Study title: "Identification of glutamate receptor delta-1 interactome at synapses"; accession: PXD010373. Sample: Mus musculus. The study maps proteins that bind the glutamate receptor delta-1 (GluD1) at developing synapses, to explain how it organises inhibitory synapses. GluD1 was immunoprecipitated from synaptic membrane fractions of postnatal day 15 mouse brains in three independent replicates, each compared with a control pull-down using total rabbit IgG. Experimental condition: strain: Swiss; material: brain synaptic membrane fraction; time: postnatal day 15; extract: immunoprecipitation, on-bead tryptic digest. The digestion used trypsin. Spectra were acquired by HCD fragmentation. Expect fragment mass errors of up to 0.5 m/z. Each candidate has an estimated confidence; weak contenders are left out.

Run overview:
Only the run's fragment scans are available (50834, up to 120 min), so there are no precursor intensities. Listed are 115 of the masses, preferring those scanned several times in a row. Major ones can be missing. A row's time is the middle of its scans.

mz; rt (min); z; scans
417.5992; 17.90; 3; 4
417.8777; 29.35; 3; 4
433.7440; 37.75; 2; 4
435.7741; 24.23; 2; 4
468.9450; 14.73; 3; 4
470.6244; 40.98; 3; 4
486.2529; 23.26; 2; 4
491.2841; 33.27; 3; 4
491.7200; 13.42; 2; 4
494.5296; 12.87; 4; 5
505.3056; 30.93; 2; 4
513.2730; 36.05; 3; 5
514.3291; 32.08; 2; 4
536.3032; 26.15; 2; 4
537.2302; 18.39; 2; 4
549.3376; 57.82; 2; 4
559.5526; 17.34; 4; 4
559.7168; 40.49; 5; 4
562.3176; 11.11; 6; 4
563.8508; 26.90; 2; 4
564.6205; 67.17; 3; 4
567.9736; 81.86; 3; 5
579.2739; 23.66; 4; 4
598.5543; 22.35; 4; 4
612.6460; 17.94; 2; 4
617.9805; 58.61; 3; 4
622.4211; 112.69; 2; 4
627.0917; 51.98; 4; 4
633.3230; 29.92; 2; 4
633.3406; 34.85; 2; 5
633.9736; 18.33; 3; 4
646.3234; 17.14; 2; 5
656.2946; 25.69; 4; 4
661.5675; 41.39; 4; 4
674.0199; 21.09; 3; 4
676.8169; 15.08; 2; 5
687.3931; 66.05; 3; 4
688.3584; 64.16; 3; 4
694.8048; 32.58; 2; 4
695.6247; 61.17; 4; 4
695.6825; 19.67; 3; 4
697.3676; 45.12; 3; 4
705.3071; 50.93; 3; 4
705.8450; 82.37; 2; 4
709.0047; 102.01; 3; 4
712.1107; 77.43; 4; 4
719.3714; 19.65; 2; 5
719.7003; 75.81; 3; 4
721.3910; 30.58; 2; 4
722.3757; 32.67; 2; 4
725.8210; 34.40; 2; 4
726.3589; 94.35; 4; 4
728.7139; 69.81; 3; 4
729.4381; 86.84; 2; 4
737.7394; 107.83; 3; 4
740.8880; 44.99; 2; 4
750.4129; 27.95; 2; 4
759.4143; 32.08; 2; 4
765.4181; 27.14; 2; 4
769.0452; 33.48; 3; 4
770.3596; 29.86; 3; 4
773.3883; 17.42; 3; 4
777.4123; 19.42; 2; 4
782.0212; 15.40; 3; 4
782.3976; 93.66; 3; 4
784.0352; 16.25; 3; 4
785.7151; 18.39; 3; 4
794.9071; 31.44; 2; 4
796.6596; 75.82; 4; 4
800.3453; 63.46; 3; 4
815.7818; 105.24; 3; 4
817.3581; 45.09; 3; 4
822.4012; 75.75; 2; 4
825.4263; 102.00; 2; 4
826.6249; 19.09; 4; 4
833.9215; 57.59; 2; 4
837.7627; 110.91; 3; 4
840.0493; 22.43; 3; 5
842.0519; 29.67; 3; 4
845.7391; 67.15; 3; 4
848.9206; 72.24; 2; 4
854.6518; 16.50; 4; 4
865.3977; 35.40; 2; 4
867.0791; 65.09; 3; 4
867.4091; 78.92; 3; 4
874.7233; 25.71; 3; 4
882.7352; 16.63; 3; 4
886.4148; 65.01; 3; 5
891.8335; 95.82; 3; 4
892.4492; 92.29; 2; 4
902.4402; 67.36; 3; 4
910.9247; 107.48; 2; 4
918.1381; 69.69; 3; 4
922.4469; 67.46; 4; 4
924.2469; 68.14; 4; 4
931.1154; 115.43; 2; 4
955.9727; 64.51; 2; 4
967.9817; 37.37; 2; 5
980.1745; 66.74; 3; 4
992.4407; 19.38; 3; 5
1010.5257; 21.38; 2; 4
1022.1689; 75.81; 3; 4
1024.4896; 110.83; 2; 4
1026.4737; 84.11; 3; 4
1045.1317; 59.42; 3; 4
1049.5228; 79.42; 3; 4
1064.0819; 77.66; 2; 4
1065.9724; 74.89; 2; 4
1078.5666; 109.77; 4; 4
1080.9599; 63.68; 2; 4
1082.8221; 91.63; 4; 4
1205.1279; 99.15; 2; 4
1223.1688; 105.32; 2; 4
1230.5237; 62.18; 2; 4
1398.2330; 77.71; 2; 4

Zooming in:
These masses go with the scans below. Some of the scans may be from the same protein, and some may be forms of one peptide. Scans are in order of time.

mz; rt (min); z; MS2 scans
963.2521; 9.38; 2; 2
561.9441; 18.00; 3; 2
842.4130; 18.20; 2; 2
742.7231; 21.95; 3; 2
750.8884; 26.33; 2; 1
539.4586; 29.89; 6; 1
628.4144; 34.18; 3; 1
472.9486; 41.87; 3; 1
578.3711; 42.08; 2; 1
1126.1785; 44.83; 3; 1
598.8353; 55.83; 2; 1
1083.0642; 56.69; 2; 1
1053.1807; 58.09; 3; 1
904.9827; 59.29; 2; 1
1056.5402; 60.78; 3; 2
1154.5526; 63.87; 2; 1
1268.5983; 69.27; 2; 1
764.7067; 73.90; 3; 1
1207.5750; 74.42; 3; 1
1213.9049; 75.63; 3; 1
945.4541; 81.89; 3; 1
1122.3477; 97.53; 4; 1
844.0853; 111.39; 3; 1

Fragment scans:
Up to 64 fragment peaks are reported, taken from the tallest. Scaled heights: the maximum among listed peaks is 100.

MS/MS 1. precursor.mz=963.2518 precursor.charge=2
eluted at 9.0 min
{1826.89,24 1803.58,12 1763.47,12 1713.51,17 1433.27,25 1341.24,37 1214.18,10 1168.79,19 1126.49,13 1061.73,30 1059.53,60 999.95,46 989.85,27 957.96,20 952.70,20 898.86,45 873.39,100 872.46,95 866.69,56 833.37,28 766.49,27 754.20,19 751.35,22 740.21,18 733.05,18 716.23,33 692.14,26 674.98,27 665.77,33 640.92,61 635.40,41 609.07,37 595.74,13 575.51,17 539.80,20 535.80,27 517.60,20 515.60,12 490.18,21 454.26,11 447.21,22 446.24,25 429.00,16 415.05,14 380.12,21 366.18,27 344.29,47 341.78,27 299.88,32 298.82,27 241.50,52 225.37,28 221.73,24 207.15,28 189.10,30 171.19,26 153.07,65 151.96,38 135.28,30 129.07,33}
Fragment ions: none
Suggested sequence: unknown

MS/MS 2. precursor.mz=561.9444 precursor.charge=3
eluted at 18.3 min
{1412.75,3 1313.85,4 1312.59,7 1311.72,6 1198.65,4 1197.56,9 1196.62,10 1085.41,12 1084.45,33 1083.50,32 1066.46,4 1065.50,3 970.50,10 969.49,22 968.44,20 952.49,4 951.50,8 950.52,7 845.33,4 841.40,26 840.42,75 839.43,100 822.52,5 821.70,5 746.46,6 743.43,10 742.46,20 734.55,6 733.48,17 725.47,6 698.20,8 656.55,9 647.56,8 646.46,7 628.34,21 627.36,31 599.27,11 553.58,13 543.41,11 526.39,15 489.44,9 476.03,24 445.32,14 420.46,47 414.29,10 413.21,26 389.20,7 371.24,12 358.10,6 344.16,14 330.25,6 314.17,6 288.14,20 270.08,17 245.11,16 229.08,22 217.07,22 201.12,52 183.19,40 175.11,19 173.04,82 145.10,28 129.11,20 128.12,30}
Fragment ions: 175.11 (y1 +R); 145.10 (y2++ +N); 344.16 (y6++); 1083.50 (y10); 1313.85 (y12 +ET); 1412.75 (y13 +V); 742.46 (y14++ +A); 201.12 (b2 +EA); 371.24 (b4 +AV); 1065.50 (y10-H2O); 1066.46 (y10-NH3); 733.48 (y14-H2O++); 183.19 (b2-H2O); 746.46 (b15-H2O++); 173.04 (a2)
Suggested sequence: EAAVETLAPDEPATNR [0.60]

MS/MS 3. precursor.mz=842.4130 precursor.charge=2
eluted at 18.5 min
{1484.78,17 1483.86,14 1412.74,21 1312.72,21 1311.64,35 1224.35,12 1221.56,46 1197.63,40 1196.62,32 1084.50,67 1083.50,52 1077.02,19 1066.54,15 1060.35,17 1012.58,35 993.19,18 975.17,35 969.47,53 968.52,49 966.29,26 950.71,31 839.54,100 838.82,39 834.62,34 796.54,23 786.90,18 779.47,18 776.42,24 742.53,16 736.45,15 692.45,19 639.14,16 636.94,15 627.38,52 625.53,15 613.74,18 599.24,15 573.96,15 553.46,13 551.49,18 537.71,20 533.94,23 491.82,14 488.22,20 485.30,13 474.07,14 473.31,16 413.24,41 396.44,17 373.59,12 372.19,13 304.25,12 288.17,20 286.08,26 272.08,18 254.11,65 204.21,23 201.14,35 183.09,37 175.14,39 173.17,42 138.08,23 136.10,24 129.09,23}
Fragment ions: 175.14 (y1 +R); 1083.50 (y10); 1412.74 (y13 +VET); 1483.86 (y14 +A); 742.53 (y14++); 201.14 (b2 +EA); 272.08 (b3 +A); 372.19 (y3-H2O); 1066.54 (y10-NH3); 183.09 (b2-H2O); 254.11 (b3-H2O); 173.17 (a2)
Suggested sequence: EAAVETLAPDEPATNR [0.90]

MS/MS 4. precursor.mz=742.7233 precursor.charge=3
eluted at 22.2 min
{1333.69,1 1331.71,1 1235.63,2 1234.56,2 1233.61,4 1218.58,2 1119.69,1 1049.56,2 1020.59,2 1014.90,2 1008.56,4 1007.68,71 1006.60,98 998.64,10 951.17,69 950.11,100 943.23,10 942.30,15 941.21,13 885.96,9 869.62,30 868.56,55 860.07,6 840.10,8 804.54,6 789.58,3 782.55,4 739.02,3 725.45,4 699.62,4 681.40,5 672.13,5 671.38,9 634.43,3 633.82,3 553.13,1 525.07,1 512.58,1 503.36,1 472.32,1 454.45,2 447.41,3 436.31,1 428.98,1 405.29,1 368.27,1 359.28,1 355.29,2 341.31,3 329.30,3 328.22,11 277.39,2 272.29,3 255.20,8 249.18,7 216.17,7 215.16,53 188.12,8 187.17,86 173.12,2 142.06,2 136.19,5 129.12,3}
Fragment ions: 868.56 (y14++); 272.29 (b3 +ALS); 789.58 (b14++); 860.07 (y14-H2O++); 341.31 (b4-H2O)
Suggested sequence: ALSSESFERLPVFNKSAWR isolated at M+2 [0.35]

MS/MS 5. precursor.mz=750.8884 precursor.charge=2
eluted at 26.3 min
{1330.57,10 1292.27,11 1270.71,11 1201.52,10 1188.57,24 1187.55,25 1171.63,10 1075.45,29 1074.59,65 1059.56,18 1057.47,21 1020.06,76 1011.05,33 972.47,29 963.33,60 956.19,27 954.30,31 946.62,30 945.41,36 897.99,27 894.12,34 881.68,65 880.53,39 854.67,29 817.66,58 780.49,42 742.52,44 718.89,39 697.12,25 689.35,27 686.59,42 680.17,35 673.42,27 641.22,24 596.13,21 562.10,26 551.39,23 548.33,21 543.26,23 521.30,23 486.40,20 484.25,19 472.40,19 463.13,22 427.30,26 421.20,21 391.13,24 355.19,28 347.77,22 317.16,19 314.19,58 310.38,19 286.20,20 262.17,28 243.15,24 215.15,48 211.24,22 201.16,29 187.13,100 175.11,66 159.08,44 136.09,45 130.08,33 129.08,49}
Fragment ions: 175.11 (y1 +R); 689.35 (y5); 945.41 (y7 +QK); 1074.59 (y8 +E); 1187.55 (y9 +L); 686.59 (y11++ +AL); 201.16 (b2 +(+42.01)-SA); 314.19 (b3 +L); 427.30 (b4 +L); 543.26 (y4-NH3); 1057.47 (y8-NH3); 286.20 (a3 or y2-H2O); 1075.45 (y8 iso1)
Suggested sequence: (+42.01)-SALLEQKEQQER [0.99]

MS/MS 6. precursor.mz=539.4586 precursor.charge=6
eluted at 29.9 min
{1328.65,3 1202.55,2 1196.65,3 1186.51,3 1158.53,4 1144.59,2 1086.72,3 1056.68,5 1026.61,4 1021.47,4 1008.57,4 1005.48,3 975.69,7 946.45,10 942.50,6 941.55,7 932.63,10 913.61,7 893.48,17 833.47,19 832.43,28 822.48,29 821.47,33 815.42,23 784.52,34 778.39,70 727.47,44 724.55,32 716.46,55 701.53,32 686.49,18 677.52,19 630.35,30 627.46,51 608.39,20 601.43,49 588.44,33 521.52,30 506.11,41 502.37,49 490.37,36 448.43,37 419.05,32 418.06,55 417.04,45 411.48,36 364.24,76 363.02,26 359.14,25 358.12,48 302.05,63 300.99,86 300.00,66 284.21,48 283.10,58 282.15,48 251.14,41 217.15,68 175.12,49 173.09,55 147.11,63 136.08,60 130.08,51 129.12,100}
Fragment ions: 175.12 (y1 +R); 627.46 (y5); 724.55 (y6 +P); 363.02 (y6++); 821.47 (y7 +P); 411.48 (y7++); 784.52 (y15++); 601.43 (b6); 1021.47 (b21++); 686.49 (y20-H2O+++); 1196.65 (b25-H2O++)
Suggested sequence: TFPSAPPRASGSHGSLLLPPASSPPPPQVPQR isolated at M+1 [0.45]

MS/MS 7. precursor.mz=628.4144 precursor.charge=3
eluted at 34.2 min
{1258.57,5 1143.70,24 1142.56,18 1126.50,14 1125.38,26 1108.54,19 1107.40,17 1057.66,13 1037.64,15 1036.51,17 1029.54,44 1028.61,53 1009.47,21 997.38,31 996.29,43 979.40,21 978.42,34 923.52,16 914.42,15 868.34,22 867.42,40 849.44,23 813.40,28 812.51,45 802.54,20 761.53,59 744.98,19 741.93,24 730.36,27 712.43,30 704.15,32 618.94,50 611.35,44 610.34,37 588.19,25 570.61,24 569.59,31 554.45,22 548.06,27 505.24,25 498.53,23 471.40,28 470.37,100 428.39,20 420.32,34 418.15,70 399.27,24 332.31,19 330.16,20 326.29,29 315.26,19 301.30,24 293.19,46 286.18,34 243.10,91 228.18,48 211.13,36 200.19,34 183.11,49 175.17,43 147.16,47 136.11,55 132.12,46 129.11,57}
Fragment ions: none
Suggested sequence: no peptide assigned

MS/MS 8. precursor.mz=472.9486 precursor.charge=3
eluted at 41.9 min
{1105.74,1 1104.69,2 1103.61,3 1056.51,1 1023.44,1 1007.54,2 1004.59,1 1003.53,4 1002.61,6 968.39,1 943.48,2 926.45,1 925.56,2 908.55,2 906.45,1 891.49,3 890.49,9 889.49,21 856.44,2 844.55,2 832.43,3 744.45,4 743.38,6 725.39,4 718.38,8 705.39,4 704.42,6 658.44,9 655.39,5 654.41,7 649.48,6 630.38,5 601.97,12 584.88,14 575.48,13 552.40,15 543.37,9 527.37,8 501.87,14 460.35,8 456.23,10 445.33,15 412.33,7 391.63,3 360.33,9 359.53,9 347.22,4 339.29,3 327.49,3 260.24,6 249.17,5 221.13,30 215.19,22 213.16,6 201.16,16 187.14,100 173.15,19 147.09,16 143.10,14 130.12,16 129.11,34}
Fragment ions: 147.09 (y1 +K); 260.24 (y2 +I); 347.22 (y3 +S); 460.35 (y4 +L); 575.48 (y5 +D); 704.42 (y6 +E); 832.43 (y7 +K); 889.49 (y8 +G); 445.33 (y8++); 1002.61 (y9 +L); 501.87 (y9++); 1103.61 (y10 +T); 552.40 (y10++); 601.97 (y11++ +V); 658.44 (y12++ +L); 215.19 (b2 +TL); 129.11 (y1-H2O); 543.37 (y10-H2O++); 649.48 (y12-H2O++); 187.14 (a2); 890.49 (y8 iso1); 1003.53 (y9 iso1); 1104.69 (y10 iso1)
Suggested sequence: TLVTLGKEDLSIK [0.99]

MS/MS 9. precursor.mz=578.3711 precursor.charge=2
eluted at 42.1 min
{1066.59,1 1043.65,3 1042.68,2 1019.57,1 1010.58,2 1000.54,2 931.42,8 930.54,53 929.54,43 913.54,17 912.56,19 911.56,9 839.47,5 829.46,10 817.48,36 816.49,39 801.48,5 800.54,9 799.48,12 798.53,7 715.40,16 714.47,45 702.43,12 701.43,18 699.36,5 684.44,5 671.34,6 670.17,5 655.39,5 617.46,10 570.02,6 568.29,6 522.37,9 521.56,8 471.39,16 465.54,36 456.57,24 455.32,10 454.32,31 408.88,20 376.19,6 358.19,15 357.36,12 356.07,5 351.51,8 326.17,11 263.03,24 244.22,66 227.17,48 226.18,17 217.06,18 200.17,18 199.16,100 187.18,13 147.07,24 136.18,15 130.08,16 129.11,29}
Fragment ions: 147.07 (y1 +K); 701.43 (y6); 351.51 (y6++); 816.49 (y7 +D); 408.88 (y7++); 929.54 (y8 +L); 465.54 (y8++); 1042.68 (y9 +I); 227.17 (b2 +LI); 568.29 (b5 +LDL); 129.11 (y1-H2O); 684.44 (y6-NH3); 798.53 (y7-H2O); 799.48 (y7-NH3); 911.56 (y8-H2O); 912.56 (y8-NH3); 199.16 (a2)
Suggested sequence: LILDLLAEKK [0.99]

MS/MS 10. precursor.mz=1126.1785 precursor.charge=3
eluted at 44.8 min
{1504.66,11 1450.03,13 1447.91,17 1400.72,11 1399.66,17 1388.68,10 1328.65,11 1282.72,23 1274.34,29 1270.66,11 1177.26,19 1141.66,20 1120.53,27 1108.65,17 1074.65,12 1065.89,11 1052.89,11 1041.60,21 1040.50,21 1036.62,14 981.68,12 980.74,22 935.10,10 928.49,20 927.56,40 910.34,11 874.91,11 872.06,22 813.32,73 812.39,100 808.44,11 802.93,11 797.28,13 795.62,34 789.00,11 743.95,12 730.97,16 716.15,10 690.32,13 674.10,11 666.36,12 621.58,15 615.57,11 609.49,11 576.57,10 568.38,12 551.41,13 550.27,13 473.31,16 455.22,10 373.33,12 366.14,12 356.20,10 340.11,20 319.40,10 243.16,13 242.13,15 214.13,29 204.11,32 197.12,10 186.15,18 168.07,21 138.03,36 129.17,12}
Fragment ions: 473.31 (y3 +YYK); 812.39 (y6 +PNQ); 927.56 (y7 +D); 1040.50 (y8 +L); 1141.66 (y9 +T); 1270.66 (y10 +E); 1399.66 (y11 +E); 242.13 (b2 +QL); 356.20 (b3 +N); 1388.68 (b27++); 129.17 (y1-H2O); 455.22 (y3-H2O); 1274.34 (b25-H2O++); 214.13 (a2); 1120.53 (parent-H2O+++); 928.49 (y7 iso1); 1400.72 (y11 iso1)
Suggested sequence: QLNQTASAPNHTADN(+0.98)GVGAEEETLDPNQYYK [0.50]; else Q(+0.98)LNQTASAPNHTADNGVGAEEETLDPNQYYK [0.15]; else QLN(+0.98)QTASAPNHTADNGVGAEEETLDPNQYYK [0.10]; else QLNQ(+0.98)TASAPNHTADNGVGAEEETLDPNQYYK [0.05]
The site of the modification is ambiguous.

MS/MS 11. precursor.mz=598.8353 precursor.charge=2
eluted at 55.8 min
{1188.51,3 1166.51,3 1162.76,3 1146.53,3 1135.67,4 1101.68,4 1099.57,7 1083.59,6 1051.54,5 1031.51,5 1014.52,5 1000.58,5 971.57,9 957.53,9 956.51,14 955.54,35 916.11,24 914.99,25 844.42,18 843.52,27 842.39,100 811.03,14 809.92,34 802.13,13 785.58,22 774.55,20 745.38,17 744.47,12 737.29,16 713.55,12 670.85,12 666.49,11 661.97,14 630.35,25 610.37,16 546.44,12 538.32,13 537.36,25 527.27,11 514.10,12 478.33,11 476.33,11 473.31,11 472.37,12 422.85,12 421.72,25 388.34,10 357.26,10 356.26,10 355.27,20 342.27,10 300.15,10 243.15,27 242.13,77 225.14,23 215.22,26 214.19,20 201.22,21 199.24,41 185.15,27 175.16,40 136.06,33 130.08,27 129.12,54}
Fragment ions: 175.16 (y1 +R); 630.35 (y5); 745.38 (y6 +D); 842.39 (y7 +P); 421.72 (y7++); 955.54 (y8 +L); 478.33 (y8++); 1083.59 (y9 +Q); 242.13 (b2 +IQ); 355.27 (b3 +L); 666.49 (b6 +PDV); 225.14 (b2-NH3); 214.19 (a2); 843.52 (y7 iso1); 956.51 (y8 iso1)
Suggested sequence: IQLPDVENLR [0.99]

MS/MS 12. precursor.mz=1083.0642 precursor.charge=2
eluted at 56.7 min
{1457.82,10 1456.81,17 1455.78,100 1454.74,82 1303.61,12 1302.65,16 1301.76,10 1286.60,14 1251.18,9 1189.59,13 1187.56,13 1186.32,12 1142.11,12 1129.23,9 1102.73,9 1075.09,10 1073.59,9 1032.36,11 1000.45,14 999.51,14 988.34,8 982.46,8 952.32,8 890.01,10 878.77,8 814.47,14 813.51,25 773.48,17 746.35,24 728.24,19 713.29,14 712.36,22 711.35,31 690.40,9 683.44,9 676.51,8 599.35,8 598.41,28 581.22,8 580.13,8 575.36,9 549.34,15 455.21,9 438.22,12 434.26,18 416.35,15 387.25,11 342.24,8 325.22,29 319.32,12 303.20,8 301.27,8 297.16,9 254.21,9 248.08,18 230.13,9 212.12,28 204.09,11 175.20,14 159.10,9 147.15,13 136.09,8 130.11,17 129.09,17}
Fragment ions: 175.20 (y1 +R); 303.20 (y2 +Q); 416.35 (y3 +L); 773.48 (y6 +EID); 1286.60 (y11); 1454.74 (y13 +PA); 728.24 (y13++); 890.01 (y16++ +PNI); 387.25 (b4); 598.41 (b6 +PN); 711.35 (b7 +I); 254.21 (b3-H2O); 580.13 (b6-H2O); 581.22 (b6-NH3); 683.44 (a7); 599.35 (b6 iso1)
Suggested sequence: ITGDPNIPAGQQTVEIDLQR [0.90]

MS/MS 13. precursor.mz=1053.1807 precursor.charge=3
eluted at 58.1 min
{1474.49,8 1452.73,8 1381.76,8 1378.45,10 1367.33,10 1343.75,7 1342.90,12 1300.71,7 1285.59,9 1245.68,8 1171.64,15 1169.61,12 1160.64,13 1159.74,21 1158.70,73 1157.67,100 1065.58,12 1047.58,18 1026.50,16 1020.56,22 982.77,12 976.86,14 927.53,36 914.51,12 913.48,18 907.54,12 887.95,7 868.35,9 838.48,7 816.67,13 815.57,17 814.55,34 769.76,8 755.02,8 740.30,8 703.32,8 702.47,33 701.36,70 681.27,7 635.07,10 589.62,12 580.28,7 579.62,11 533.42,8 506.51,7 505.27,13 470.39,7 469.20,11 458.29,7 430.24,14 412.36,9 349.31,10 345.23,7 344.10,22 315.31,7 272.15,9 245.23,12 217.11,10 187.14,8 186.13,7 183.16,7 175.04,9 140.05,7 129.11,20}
Fragment ions: 175.04 (y1 +R); 349.31 (y3 +SS); 505.27 (y5 +GV); 701.36 (y7 +PV); 814.55 (y8 +L); 913.48 (y9 +V); 1157.67 (y11 +PF); 579.62 (y11++); 1285.59 (y12 +Q); 1342.90 (y13 +G); 430.24 (b4); 1169.61 (b13); 1452.73 (y14-H2O); 681.27 (b8-NH3); 927.53 (b21-H2O++); 702.47 (y7 iso1); 914.51 (y9 iso1); 1158.70 (y11 iso1); 1343.75 (y13 iso1)
Suggested sequence: DGKEPGGGAEAAEQSASSGQGQPFVLPVGVSSR isolated at M+1 [0.90]

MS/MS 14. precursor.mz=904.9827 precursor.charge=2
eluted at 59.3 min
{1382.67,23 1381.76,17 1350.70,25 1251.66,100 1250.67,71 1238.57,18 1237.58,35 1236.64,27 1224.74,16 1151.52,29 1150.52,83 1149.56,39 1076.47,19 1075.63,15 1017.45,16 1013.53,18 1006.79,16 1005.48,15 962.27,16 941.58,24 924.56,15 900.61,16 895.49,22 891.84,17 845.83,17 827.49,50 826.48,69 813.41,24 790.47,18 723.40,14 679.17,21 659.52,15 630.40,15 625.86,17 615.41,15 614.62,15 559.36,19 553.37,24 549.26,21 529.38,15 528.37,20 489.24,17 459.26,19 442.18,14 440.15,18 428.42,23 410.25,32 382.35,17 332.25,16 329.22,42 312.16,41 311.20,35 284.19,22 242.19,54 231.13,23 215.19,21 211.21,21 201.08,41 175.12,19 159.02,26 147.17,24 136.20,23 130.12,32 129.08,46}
Fragment ions: 147.17 (y1 +K); 332.25 (y3 +NA); 528.37 (y5 +PV); 615.41 (y6 +S); 826.48 (y8 +PN); 941.58 (y9 +D); 1250.67 (y12 +PLV); 625.86 (y12++); 1381.76 (y13 +M); 242.19 (b2 +LQ); 329.22 (b3 +S); 428.42 (b4 +V); 559.36 (b5 +M); 129.08 (y1-H2O); 311.20 (b3-H2O); 312.16 (b3-NH3); 410.25 (b4-H2O); 1350.70 (a13)
Suggested sequence: LQSVMPLVDPNSPVNAK [0.99]

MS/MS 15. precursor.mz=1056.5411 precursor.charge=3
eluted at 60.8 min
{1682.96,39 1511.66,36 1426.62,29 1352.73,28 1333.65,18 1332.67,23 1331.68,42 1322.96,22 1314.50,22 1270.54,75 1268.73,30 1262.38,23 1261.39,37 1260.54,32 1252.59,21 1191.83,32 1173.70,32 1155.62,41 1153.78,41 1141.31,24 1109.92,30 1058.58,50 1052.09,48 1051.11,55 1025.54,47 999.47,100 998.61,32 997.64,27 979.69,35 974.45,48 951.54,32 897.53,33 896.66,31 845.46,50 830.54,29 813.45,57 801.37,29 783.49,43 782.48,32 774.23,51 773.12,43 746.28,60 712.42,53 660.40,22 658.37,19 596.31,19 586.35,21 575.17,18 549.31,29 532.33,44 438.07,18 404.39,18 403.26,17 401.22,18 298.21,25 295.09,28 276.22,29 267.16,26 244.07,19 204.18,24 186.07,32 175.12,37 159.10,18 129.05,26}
Fragment ions: 175.12 (y1 +R); 276.22 (y2 +T); 404.39 (y3 +Q); 532.33 (y4 +Q); 660.40 (y5 +Q); 774.23 (y6 +N); 845.46 (y7 +A); 974.45 (y8 +E); 1173.70 (y10 +QA); 1260.54 (y11 +S); 1331.68 (y12 +A); 783.49 (b7); 896.66 (b8 +L); 1025.54 (b9 +E); 549.31 (b10++ +A); 1153.78 (b11 +G); 1352.73 (b13 +QA); 1155.62 (y10-H2O); 997.64 (a9); 1332.67 (y12 iso1)
Suggested sequence: IRSIEALLEAGQAQDIQASQAEANQQQTR [0.99]

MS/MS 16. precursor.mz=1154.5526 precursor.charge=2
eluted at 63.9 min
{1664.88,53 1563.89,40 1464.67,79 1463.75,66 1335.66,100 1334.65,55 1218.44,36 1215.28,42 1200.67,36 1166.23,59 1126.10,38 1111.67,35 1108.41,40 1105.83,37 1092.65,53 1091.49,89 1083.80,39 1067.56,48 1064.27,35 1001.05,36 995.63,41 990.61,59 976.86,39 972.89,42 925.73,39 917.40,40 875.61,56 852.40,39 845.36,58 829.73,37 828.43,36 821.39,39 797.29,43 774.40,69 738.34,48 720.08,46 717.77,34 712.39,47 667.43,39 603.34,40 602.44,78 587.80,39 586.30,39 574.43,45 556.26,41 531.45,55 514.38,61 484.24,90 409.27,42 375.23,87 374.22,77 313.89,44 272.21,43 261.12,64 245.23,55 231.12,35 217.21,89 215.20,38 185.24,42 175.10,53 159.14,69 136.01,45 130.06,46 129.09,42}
Fragment ions: 175.10 (y1 +R); 375.23 (y3 +SL); 531.45 (y5 +GV); 602.44 (y6 +A); 774.40 (y8 +GD); 875.61 (y9 +T); 990.61 (y10 +D); 1091.49 (y11 +T); 1334.65 (y13 +NE); 1463.75 (y14 +E); 245.23 (b2 +LM); 374.22 (b3 +E); 574.43 (b5 +LS); 845.36 (b8 +ATV); 556.26 (b5-H2O); 217.21 (a2); 603.34 (y6 iso1); 1092.65 (y11 iso1)
Suggested sequence: LMELSATVENETDTGDAGVSLR [0.99]

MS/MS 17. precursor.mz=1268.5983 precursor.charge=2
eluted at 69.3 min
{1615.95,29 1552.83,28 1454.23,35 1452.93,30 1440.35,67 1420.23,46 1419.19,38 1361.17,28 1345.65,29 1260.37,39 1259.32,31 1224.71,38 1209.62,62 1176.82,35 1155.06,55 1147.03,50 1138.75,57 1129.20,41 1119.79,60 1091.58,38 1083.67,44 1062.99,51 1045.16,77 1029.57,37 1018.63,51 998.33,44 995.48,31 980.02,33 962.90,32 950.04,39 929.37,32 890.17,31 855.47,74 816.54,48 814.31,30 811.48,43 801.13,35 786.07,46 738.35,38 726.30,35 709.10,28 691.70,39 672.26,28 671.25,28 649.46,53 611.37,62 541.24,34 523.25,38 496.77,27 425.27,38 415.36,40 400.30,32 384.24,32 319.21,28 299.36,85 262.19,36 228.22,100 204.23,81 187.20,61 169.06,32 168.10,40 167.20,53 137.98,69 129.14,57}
Fragment ions: 262.19 (y2 +DK); 425.27 (y3 +Y); 611.37 (y4 +W); 726.30 (y5 +D); 1452.93 (y11); 1062.99 (y17++); 1119.79 (y18++ +L); 1155.06 (y19++ +A); 228.22 (b2 +VQ); 299.36 (b3 +A); 541.24 (b5 +LE); 129.14 (y1-H2O); 855.47 (y6 or b8)
Suggested sequence: VQALEEANNDLENKIQ(+0.98)DWYDK [0.65]; else VQALEEANN(+0.98)DLENKIQDWYDK [0.15]; else VQALEEANNDLEN(+0.98)KIQDWYDK [0.05]; else VQALEEAN(+0.98)NDLENKIQDWYDK [0.05]
The site of the modification is ambiguous.

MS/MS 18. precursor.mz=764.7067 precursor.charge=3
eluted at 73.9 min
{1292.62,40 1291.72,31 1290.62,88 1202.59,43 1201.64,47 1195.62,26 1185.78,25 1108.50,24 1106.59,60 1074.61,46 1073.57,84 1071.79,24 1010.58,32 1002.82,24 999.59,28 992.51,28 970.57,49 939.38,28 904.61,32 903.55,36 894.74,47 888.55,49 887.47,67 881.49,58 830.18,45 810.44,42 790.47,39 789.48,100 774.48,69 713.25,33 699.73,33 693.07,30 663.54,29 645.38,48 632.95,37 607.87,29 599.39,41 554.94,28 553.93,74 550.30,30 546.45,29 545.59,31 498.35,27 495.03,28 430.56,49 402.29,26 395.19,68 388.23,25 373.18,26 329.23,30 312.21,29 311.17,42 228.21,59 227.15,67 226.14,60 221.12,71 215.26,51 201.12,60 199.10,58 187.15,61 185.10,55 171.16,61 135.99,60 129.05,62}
Fragment ions: 663.54 (y5); 810.44 (y6 +F); 881.49 (y7 +A); 1106.59 (y9 +PQ); 553.93 (y9++); 1290.62 (y11 +PS); 789.48 (b7); 550.30 (b11++); 1002.82 (b19++); 402.29 (y3-NH3); 992.51 (y8-NH3); 790.47 (b7 iso1); 1291.72 (y11 iso1)
Suggested sequence: VQATFQNAAAPSPQAFDEMLR [0.90]

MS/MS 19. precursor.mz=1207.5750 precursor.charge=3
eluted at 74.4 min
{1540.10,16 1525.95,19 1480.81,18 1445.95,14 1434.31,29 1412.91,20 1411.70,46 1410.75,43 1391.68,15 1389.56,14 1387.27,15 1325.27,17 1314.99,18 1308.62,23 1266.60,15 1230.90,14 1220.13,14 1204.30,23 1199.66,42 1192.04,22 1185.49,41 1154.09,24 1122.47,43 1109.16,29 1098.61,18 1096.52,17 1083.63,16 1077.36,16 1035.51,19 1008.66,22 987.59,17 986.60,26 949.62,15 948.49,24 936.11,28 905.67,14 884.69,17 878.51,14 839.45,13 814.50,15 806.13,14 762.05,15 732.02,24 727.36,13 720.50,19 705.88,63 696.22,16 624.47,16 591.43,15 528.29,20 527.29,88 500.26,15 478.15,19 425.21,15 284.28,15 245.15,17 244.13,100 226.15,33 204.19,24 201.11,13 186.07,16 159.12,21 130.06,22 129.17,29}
Fragment ions: 244.13 (y2 +PK); 527.29 (y5 +PSV); 727.36 (y7 +SL); 986.60 (y10 +GAM); 1185.49 (y12 +AQ); 1410.75 (y14 +PQ); 478.15 (b4); 591.43 (b5 +I); 720.50 (b6 +E); 878.51 (b8 +SA); 1122.47 (b10 +ED); 1308.62 (b11 +W); 1480.81 (b13 +TA); 905.67 (b16++ +EEA); 129.17 (y1-H2O); 226.15 (y2-H2O); 1096.52 (y11-H2O); 1391.68 (b12-H2O); 159.12 (imm(W)); 528.29 (y5 iso1); 987.59 (y10 iso1); 1411.70 (y14 iso1)
Suggested sequence: HVIQIESAEDWTAEEATNADPQAQGAMSLPSVPK [0.90]

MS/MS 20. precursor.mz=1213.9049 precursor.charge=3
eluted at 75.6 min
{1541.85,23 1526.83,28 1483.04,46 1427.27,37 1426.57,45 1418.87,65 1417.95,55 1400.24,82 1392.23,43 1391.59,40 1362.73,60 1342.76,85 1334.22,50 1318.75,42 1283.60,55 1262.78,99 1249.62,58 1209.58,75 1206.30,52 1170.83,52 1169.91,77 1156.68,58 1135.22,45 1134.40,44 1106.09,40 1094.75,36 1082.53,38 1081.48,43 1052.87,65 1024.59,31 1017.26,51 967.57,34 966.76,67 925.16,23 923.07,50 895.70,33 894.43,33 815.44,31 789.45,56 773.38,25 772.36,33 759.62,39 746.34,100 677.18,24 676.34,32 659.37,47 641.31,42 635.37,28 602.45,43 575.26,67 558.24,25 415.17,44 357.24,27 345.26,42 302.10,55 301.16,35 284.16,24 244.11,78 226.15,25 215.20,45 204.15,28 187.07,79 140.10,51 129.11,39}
Fragment ions: 244.11 (y2 +PK); 345.26 (y3 +T); 602.45 (y6 +GAE); 815.44 (y8 +NV); 1081.48 (y10 +HE); 1283.60 (y12 +SD); 923.07 (y17++); 1017.26 (y19++ +TS); 1052.87 (y20++ +A); 1134.40 (y21++ +Y); 1318.75 (y25++); 1426.57 (y27++ +QS); 1483.04 (y28++ +I); 215.20 (b2 +TL); 302.10 (b3 +S); 676.34 (b6 +MEN); 789.45 (b7 +I); 129.11 (y1-H2O); 226.15 (y2-H2O); 1541.85 (y14-H2O); 284.16 (b3-H2O); 187.07 (a2)
Suggested sequence: TLSMENIQSLNAAYATSGPMYLSDHENVGAETPK [0.99]

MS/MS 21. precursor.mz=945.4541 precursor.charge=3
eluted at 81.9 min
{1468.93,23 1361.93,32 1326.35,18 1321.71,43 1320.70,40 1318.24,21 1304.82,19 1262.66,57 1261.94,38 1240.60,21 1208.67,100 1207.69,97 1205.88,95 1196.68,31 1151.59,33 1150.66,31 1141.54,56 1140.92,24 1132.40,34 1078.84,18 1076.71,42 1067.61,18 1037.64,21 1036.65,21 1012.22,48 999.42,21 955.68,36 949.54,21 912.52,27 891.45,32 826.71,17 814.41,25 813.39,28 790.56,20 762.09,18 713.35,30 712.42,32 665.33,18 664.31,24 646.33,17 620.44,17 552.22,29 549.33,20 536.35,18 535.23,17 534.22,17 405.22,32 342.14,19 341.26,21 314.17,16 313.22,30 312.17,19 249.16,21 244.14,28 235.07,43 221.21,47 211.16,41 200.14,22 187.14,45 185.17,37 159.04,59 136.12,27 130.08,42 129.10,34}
Fragment ions: 535.23 (b11++); 826.71 (b20++); 1207.69 (b28++); 244.14 (y2-H2O or b5++)
Suggested sequence: STGQLNVNPGTPGSGGGGGGSGNTTTAERSR isolated at M+3 [0.55]; else PLFNSTNYTFYFEEEQRAGSFVGK isolated at M+3 [0.15]
Another sequence also explains some of the peaks.

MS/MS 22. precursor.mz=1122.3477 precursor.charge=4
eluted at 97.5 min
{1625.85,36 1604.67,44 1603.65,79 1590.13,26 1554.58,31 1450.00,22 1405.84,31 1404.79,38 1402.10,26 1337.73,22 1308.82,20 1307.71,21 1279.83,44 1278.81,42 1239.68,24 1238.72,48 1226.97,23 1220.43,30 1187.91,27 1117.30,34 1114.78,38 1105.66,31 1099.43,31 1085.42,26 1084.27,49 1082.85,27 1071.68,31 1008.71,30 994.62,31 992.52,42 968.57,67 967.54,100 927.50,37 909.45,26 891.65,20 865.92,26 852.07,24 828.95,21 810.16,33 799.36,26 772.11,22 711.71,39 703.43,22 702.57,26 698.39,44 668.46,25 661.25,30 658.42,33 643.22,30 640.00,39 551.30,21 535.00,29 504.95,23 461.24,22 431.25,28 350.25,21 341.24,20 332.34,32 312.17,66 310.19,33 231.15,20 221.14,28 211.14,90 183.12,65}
Fragment ions: none
Suggested sequence: unknown

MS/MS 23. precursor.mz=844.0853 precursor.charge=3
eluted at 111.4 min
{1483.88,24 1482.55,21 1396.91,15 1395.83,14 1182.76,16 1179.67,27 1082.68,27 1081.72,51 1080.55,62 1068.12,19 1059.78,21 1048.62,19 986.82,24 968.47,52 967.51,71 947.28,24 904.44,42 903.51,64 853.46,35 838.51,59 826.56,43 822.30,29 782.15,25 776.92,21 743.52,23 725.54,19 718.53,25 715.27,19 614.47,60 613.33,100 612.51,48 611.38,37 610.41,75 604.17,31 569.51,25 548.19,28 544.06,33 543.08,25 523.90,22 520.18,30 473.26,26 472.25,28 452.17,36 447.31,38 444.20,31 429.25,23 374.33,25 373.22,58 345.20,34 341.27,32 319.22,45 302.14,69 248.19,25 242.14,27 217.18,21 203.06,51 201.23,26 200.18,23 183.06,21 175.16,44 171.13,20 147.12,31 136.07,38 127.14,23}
Fragment ions: 147.12 (y1 +K); 248.19 (y2 +T); 319.22 (y3 +A); 447.31 (y4 +Q); 610.41 (y5 +Y); 967.51 (y8 +DEL); 1080.55 (y9 +L); 1179.67 (y10 +V); 1395.83 (y12 +SE); 203.06 (b2 +AM); 302.14 (b3 +V); 373.22 (b4 +A); 472.25 (b5 +V); 718.53 (b7 +FV); 1048.62 (b10 +DNT); 429.25 (y4-H2O); 175.16 (a2); 136.07 (imm(Y)); 611.38 (y5 iso1); 968.47 (y8 iso1); 1081.72 (y9 iso1); 1396.91 (y12 iso1)
Suggested sequence: AMVAVFVDNTSSEVLDELYQATK [0.99]

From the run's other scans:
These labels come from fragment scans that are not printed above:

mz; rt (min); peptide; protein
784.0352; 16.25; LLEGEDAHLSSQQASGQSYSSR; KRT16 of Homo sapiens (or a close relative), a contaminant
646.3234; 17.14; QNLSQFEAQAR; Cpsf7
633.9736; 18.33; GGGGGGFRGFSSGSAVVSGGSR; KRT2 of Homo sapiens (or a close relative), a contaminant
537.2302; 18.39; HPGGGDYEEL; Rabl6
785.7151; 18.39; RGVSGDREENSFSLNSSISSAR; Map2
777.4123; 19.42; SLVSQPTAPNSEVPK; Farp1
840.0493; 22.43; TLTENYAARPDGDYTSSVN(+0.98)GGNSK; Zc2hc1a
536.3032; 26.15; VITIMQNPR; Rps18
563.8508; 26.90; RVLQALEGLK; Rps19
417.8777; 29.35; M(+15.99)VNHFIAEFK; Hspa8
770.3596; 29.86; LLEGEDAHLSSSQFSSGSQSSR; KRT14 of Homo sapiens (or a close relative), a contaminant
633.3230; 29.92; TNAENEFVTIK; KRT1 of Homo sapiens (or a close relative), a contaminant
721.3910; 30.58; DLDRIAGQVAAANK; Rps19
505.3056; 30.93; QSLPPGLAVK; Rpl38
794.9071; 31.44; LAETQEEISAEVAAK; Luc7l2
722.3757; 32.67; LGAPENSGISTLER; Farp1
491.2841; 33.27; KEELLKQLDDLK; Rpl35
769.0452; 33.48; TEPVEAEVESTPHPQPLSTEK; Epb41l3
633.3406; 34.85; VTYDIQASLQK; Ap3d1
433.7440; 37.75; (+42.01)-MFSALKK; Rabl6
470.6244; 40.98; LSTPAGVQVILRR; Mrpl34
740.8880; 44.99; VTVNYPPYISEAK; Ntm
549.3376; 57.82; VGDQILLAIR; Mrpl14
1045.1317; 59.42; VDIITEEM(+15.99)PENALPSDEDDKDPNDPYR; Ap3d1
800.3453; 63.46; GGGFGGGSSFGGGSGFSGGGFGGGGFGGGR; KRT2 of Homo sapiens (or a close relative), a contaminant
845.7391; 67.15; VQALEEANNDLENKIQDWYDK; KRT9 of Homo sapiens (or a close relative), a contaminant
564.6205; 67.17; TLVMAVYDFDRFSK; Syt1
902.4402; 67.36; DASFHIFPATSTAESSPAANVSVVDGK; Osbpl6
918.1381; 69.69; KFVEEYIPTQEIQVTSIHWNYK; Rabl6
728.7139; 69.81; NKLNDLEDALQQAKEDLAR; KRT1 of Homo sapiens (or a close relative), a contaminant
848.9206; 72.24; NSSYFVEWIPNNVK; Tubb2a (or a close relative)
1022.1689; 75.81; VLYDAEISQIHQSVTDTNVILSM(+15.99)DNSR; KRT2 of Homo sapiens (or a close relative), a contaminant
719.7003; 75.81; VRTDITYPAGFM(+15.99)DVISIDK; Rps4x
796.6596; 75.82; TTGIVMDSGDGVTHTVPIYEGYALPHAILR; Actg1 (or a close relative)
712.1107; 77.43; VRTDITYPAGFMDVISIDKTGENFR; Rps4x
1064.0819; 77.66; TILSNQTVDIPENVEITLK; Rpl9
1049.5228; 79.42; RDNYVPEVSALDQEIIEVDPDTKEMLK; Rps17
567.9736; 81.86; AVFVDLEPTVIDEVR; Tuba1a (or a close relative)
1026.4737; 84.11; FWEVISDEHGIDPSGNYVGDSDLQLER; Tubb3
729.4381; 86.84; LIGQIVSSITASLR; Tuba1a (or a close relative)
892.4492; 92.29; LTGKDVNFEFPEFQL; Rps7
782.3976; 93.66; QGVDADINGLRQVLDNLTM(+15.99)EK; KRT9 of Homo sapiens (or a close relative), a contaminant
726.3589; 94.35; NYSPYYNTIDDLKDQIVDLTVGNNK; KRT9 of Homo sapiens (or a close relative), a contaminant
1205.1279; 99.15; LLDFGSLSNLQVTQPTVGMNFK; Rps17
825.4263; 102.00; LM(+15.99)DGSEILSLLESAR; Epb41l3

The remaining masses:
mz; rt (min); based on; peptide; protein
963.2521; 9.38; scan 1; unassigned; -
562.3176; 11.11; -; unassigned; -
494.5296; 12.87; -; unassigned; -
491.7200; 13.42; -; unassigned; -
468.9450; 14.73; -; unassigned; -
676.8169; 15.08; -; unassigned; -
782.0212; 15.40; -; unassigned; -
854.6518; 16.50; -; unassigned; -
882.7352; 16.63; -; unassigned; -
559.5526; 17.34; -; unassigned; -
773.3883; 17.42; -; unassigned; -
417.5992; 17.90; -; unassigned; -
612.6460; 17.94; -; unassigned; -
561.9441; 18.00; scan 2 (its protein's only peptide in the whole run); EAAVETLAPDEPATNR (uncertain); Tusc1, if the peptide is right (rests on one peptide)
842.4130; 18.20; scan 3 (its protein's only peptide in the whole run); EAAVETLAPDEPATNR; Tusc1 (rests on one peptide)
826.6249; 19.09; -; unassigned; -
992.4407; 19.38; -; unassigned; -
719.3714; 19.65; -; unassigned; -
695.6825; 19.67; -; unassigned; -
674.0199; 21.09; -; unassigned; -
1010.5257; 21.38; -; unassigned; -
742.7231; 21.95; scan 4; ALSSESFERLPVFNKSAWR isolated at M+2 (only a guess); Pdk3, if the peptide is right
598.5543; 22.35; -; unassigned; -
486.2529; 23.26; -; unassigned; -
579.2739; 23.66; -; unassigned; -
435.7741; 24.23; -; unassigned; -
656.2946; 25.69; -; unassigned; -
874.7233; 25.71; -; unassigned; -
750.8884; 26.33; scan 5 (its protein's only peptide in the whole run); (+42.01)-SALLEQKEQQER; Ankrd40 (rests on one peptide)
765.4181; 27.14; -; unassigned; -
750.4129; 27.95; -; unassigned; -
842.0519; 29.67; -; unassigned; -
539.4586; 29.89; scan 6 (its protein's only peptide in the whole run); TFPSAPPRASGSHGSLLLPPASSPPPPQVPQR isolated at M+1 (only a guess); Hcn4, if the peptide is right (rests on one peptide)
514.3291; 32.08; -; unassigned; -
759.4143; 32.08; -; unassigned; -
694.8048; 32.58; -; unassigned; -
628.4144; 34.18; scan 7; unassigned; -
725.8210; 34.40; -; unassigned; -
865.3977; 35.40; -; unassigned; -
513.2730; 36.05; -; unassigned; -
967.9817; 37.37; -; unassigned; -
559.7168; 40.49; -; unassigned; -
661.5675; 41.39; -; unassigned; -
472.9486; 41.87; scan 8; TLVTLGKEDLSIK; Pdk3
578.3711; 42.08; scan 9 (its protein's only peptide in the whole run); LILDLLAEKK; Or4x6 (rests on one peptide)
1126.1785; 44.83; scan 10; QLNQTASAPNHTADN(+0.98)GVGAEEETLDPNQYYK (only a guess); Kars1, if the peptide is right
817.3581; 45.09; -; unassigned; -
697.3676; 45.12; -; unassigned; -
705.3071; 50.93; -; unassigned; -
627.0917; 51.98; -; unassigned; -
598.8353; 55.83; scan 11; IQLPDVENLR; Fbxo31
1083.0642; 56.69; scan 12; ITGDPNIPAGQQTVEIDLQR; Fbxo31
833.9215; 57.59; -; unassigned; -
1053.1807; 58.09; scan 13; DGKEPGGGAEAAEQSASSGQGQPFVLPVGVSSR isolated at M+1; Fbxo31
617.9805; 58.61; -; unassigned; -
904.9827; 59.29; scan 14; LQSVMPLVDPNSPVNAK; Fry
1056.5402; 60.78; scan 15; IRSIEALLEAGQAQDIQASQAEANQQQTR; a variant or close relative of Rrbp1
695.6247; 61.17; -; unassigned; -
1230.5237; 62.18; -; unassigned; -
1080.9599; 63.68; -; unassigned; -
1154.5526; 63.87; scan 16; LMELSATVENETDTGDAGVSLR; Cep170
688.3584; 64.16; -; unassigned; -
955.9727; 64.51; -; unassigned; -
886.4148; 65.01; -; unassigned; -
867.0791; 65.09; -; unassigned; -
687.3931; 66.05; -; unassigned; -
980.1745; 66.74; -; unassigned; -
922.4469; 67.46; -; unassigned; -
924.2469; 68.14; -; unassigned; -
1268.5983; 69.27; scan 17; VQALEEANNDLENKIQ(+0.98)DWYDK (site uncertain); KRT9 of Homo sapiens (or a close relative), a contaminant
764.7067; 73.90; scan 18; VQATFQNAAAPSPQAFDEMLR; Fbxo31
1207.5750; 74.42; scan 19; HVIQIESAEDWTAEEATNADPQAQGAMSLPSVPK; C2cd4c
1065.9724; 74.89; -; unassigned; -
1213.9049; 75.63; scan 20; TLSMENIQSLNAAYATSGPMYLSDHENVGAETPK; Erc1
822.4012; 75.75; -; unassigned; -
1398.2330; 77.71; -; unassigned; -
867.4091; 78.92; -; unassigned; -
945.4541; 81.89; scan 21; STGQLNVNPGTPGSGGGGGGSGNTTTAERSR isolated at M+3 (uncertain); Fry, if the peptide is right
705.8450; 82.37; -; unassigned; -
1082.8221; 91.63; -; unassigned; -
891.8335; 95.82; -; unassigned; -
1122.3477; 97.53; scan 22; unassigned; -
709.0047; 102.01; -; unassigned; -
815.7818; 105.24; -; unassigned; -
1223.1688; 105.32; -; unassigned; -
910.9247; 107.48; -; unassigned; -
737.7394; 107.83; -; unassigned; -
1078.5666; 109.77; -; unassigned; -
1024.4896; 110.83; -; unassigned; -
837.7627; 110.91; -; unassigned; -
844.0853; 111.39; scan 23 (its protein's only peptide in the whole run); AMVAVFVDNTSSEVLDELYQATK; Tnfaip8l1 (rests on one peptide)
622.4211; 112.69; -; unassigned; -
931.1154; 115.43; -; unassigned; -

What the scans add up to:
- Scans 11, 12, 13 and 18: 4 peptides of F-box only protein 31 (Fbxo31, Q3TQF0). These scans cover residues 317-336, 338-347, 391-423 and 480-500 of its 507 residues.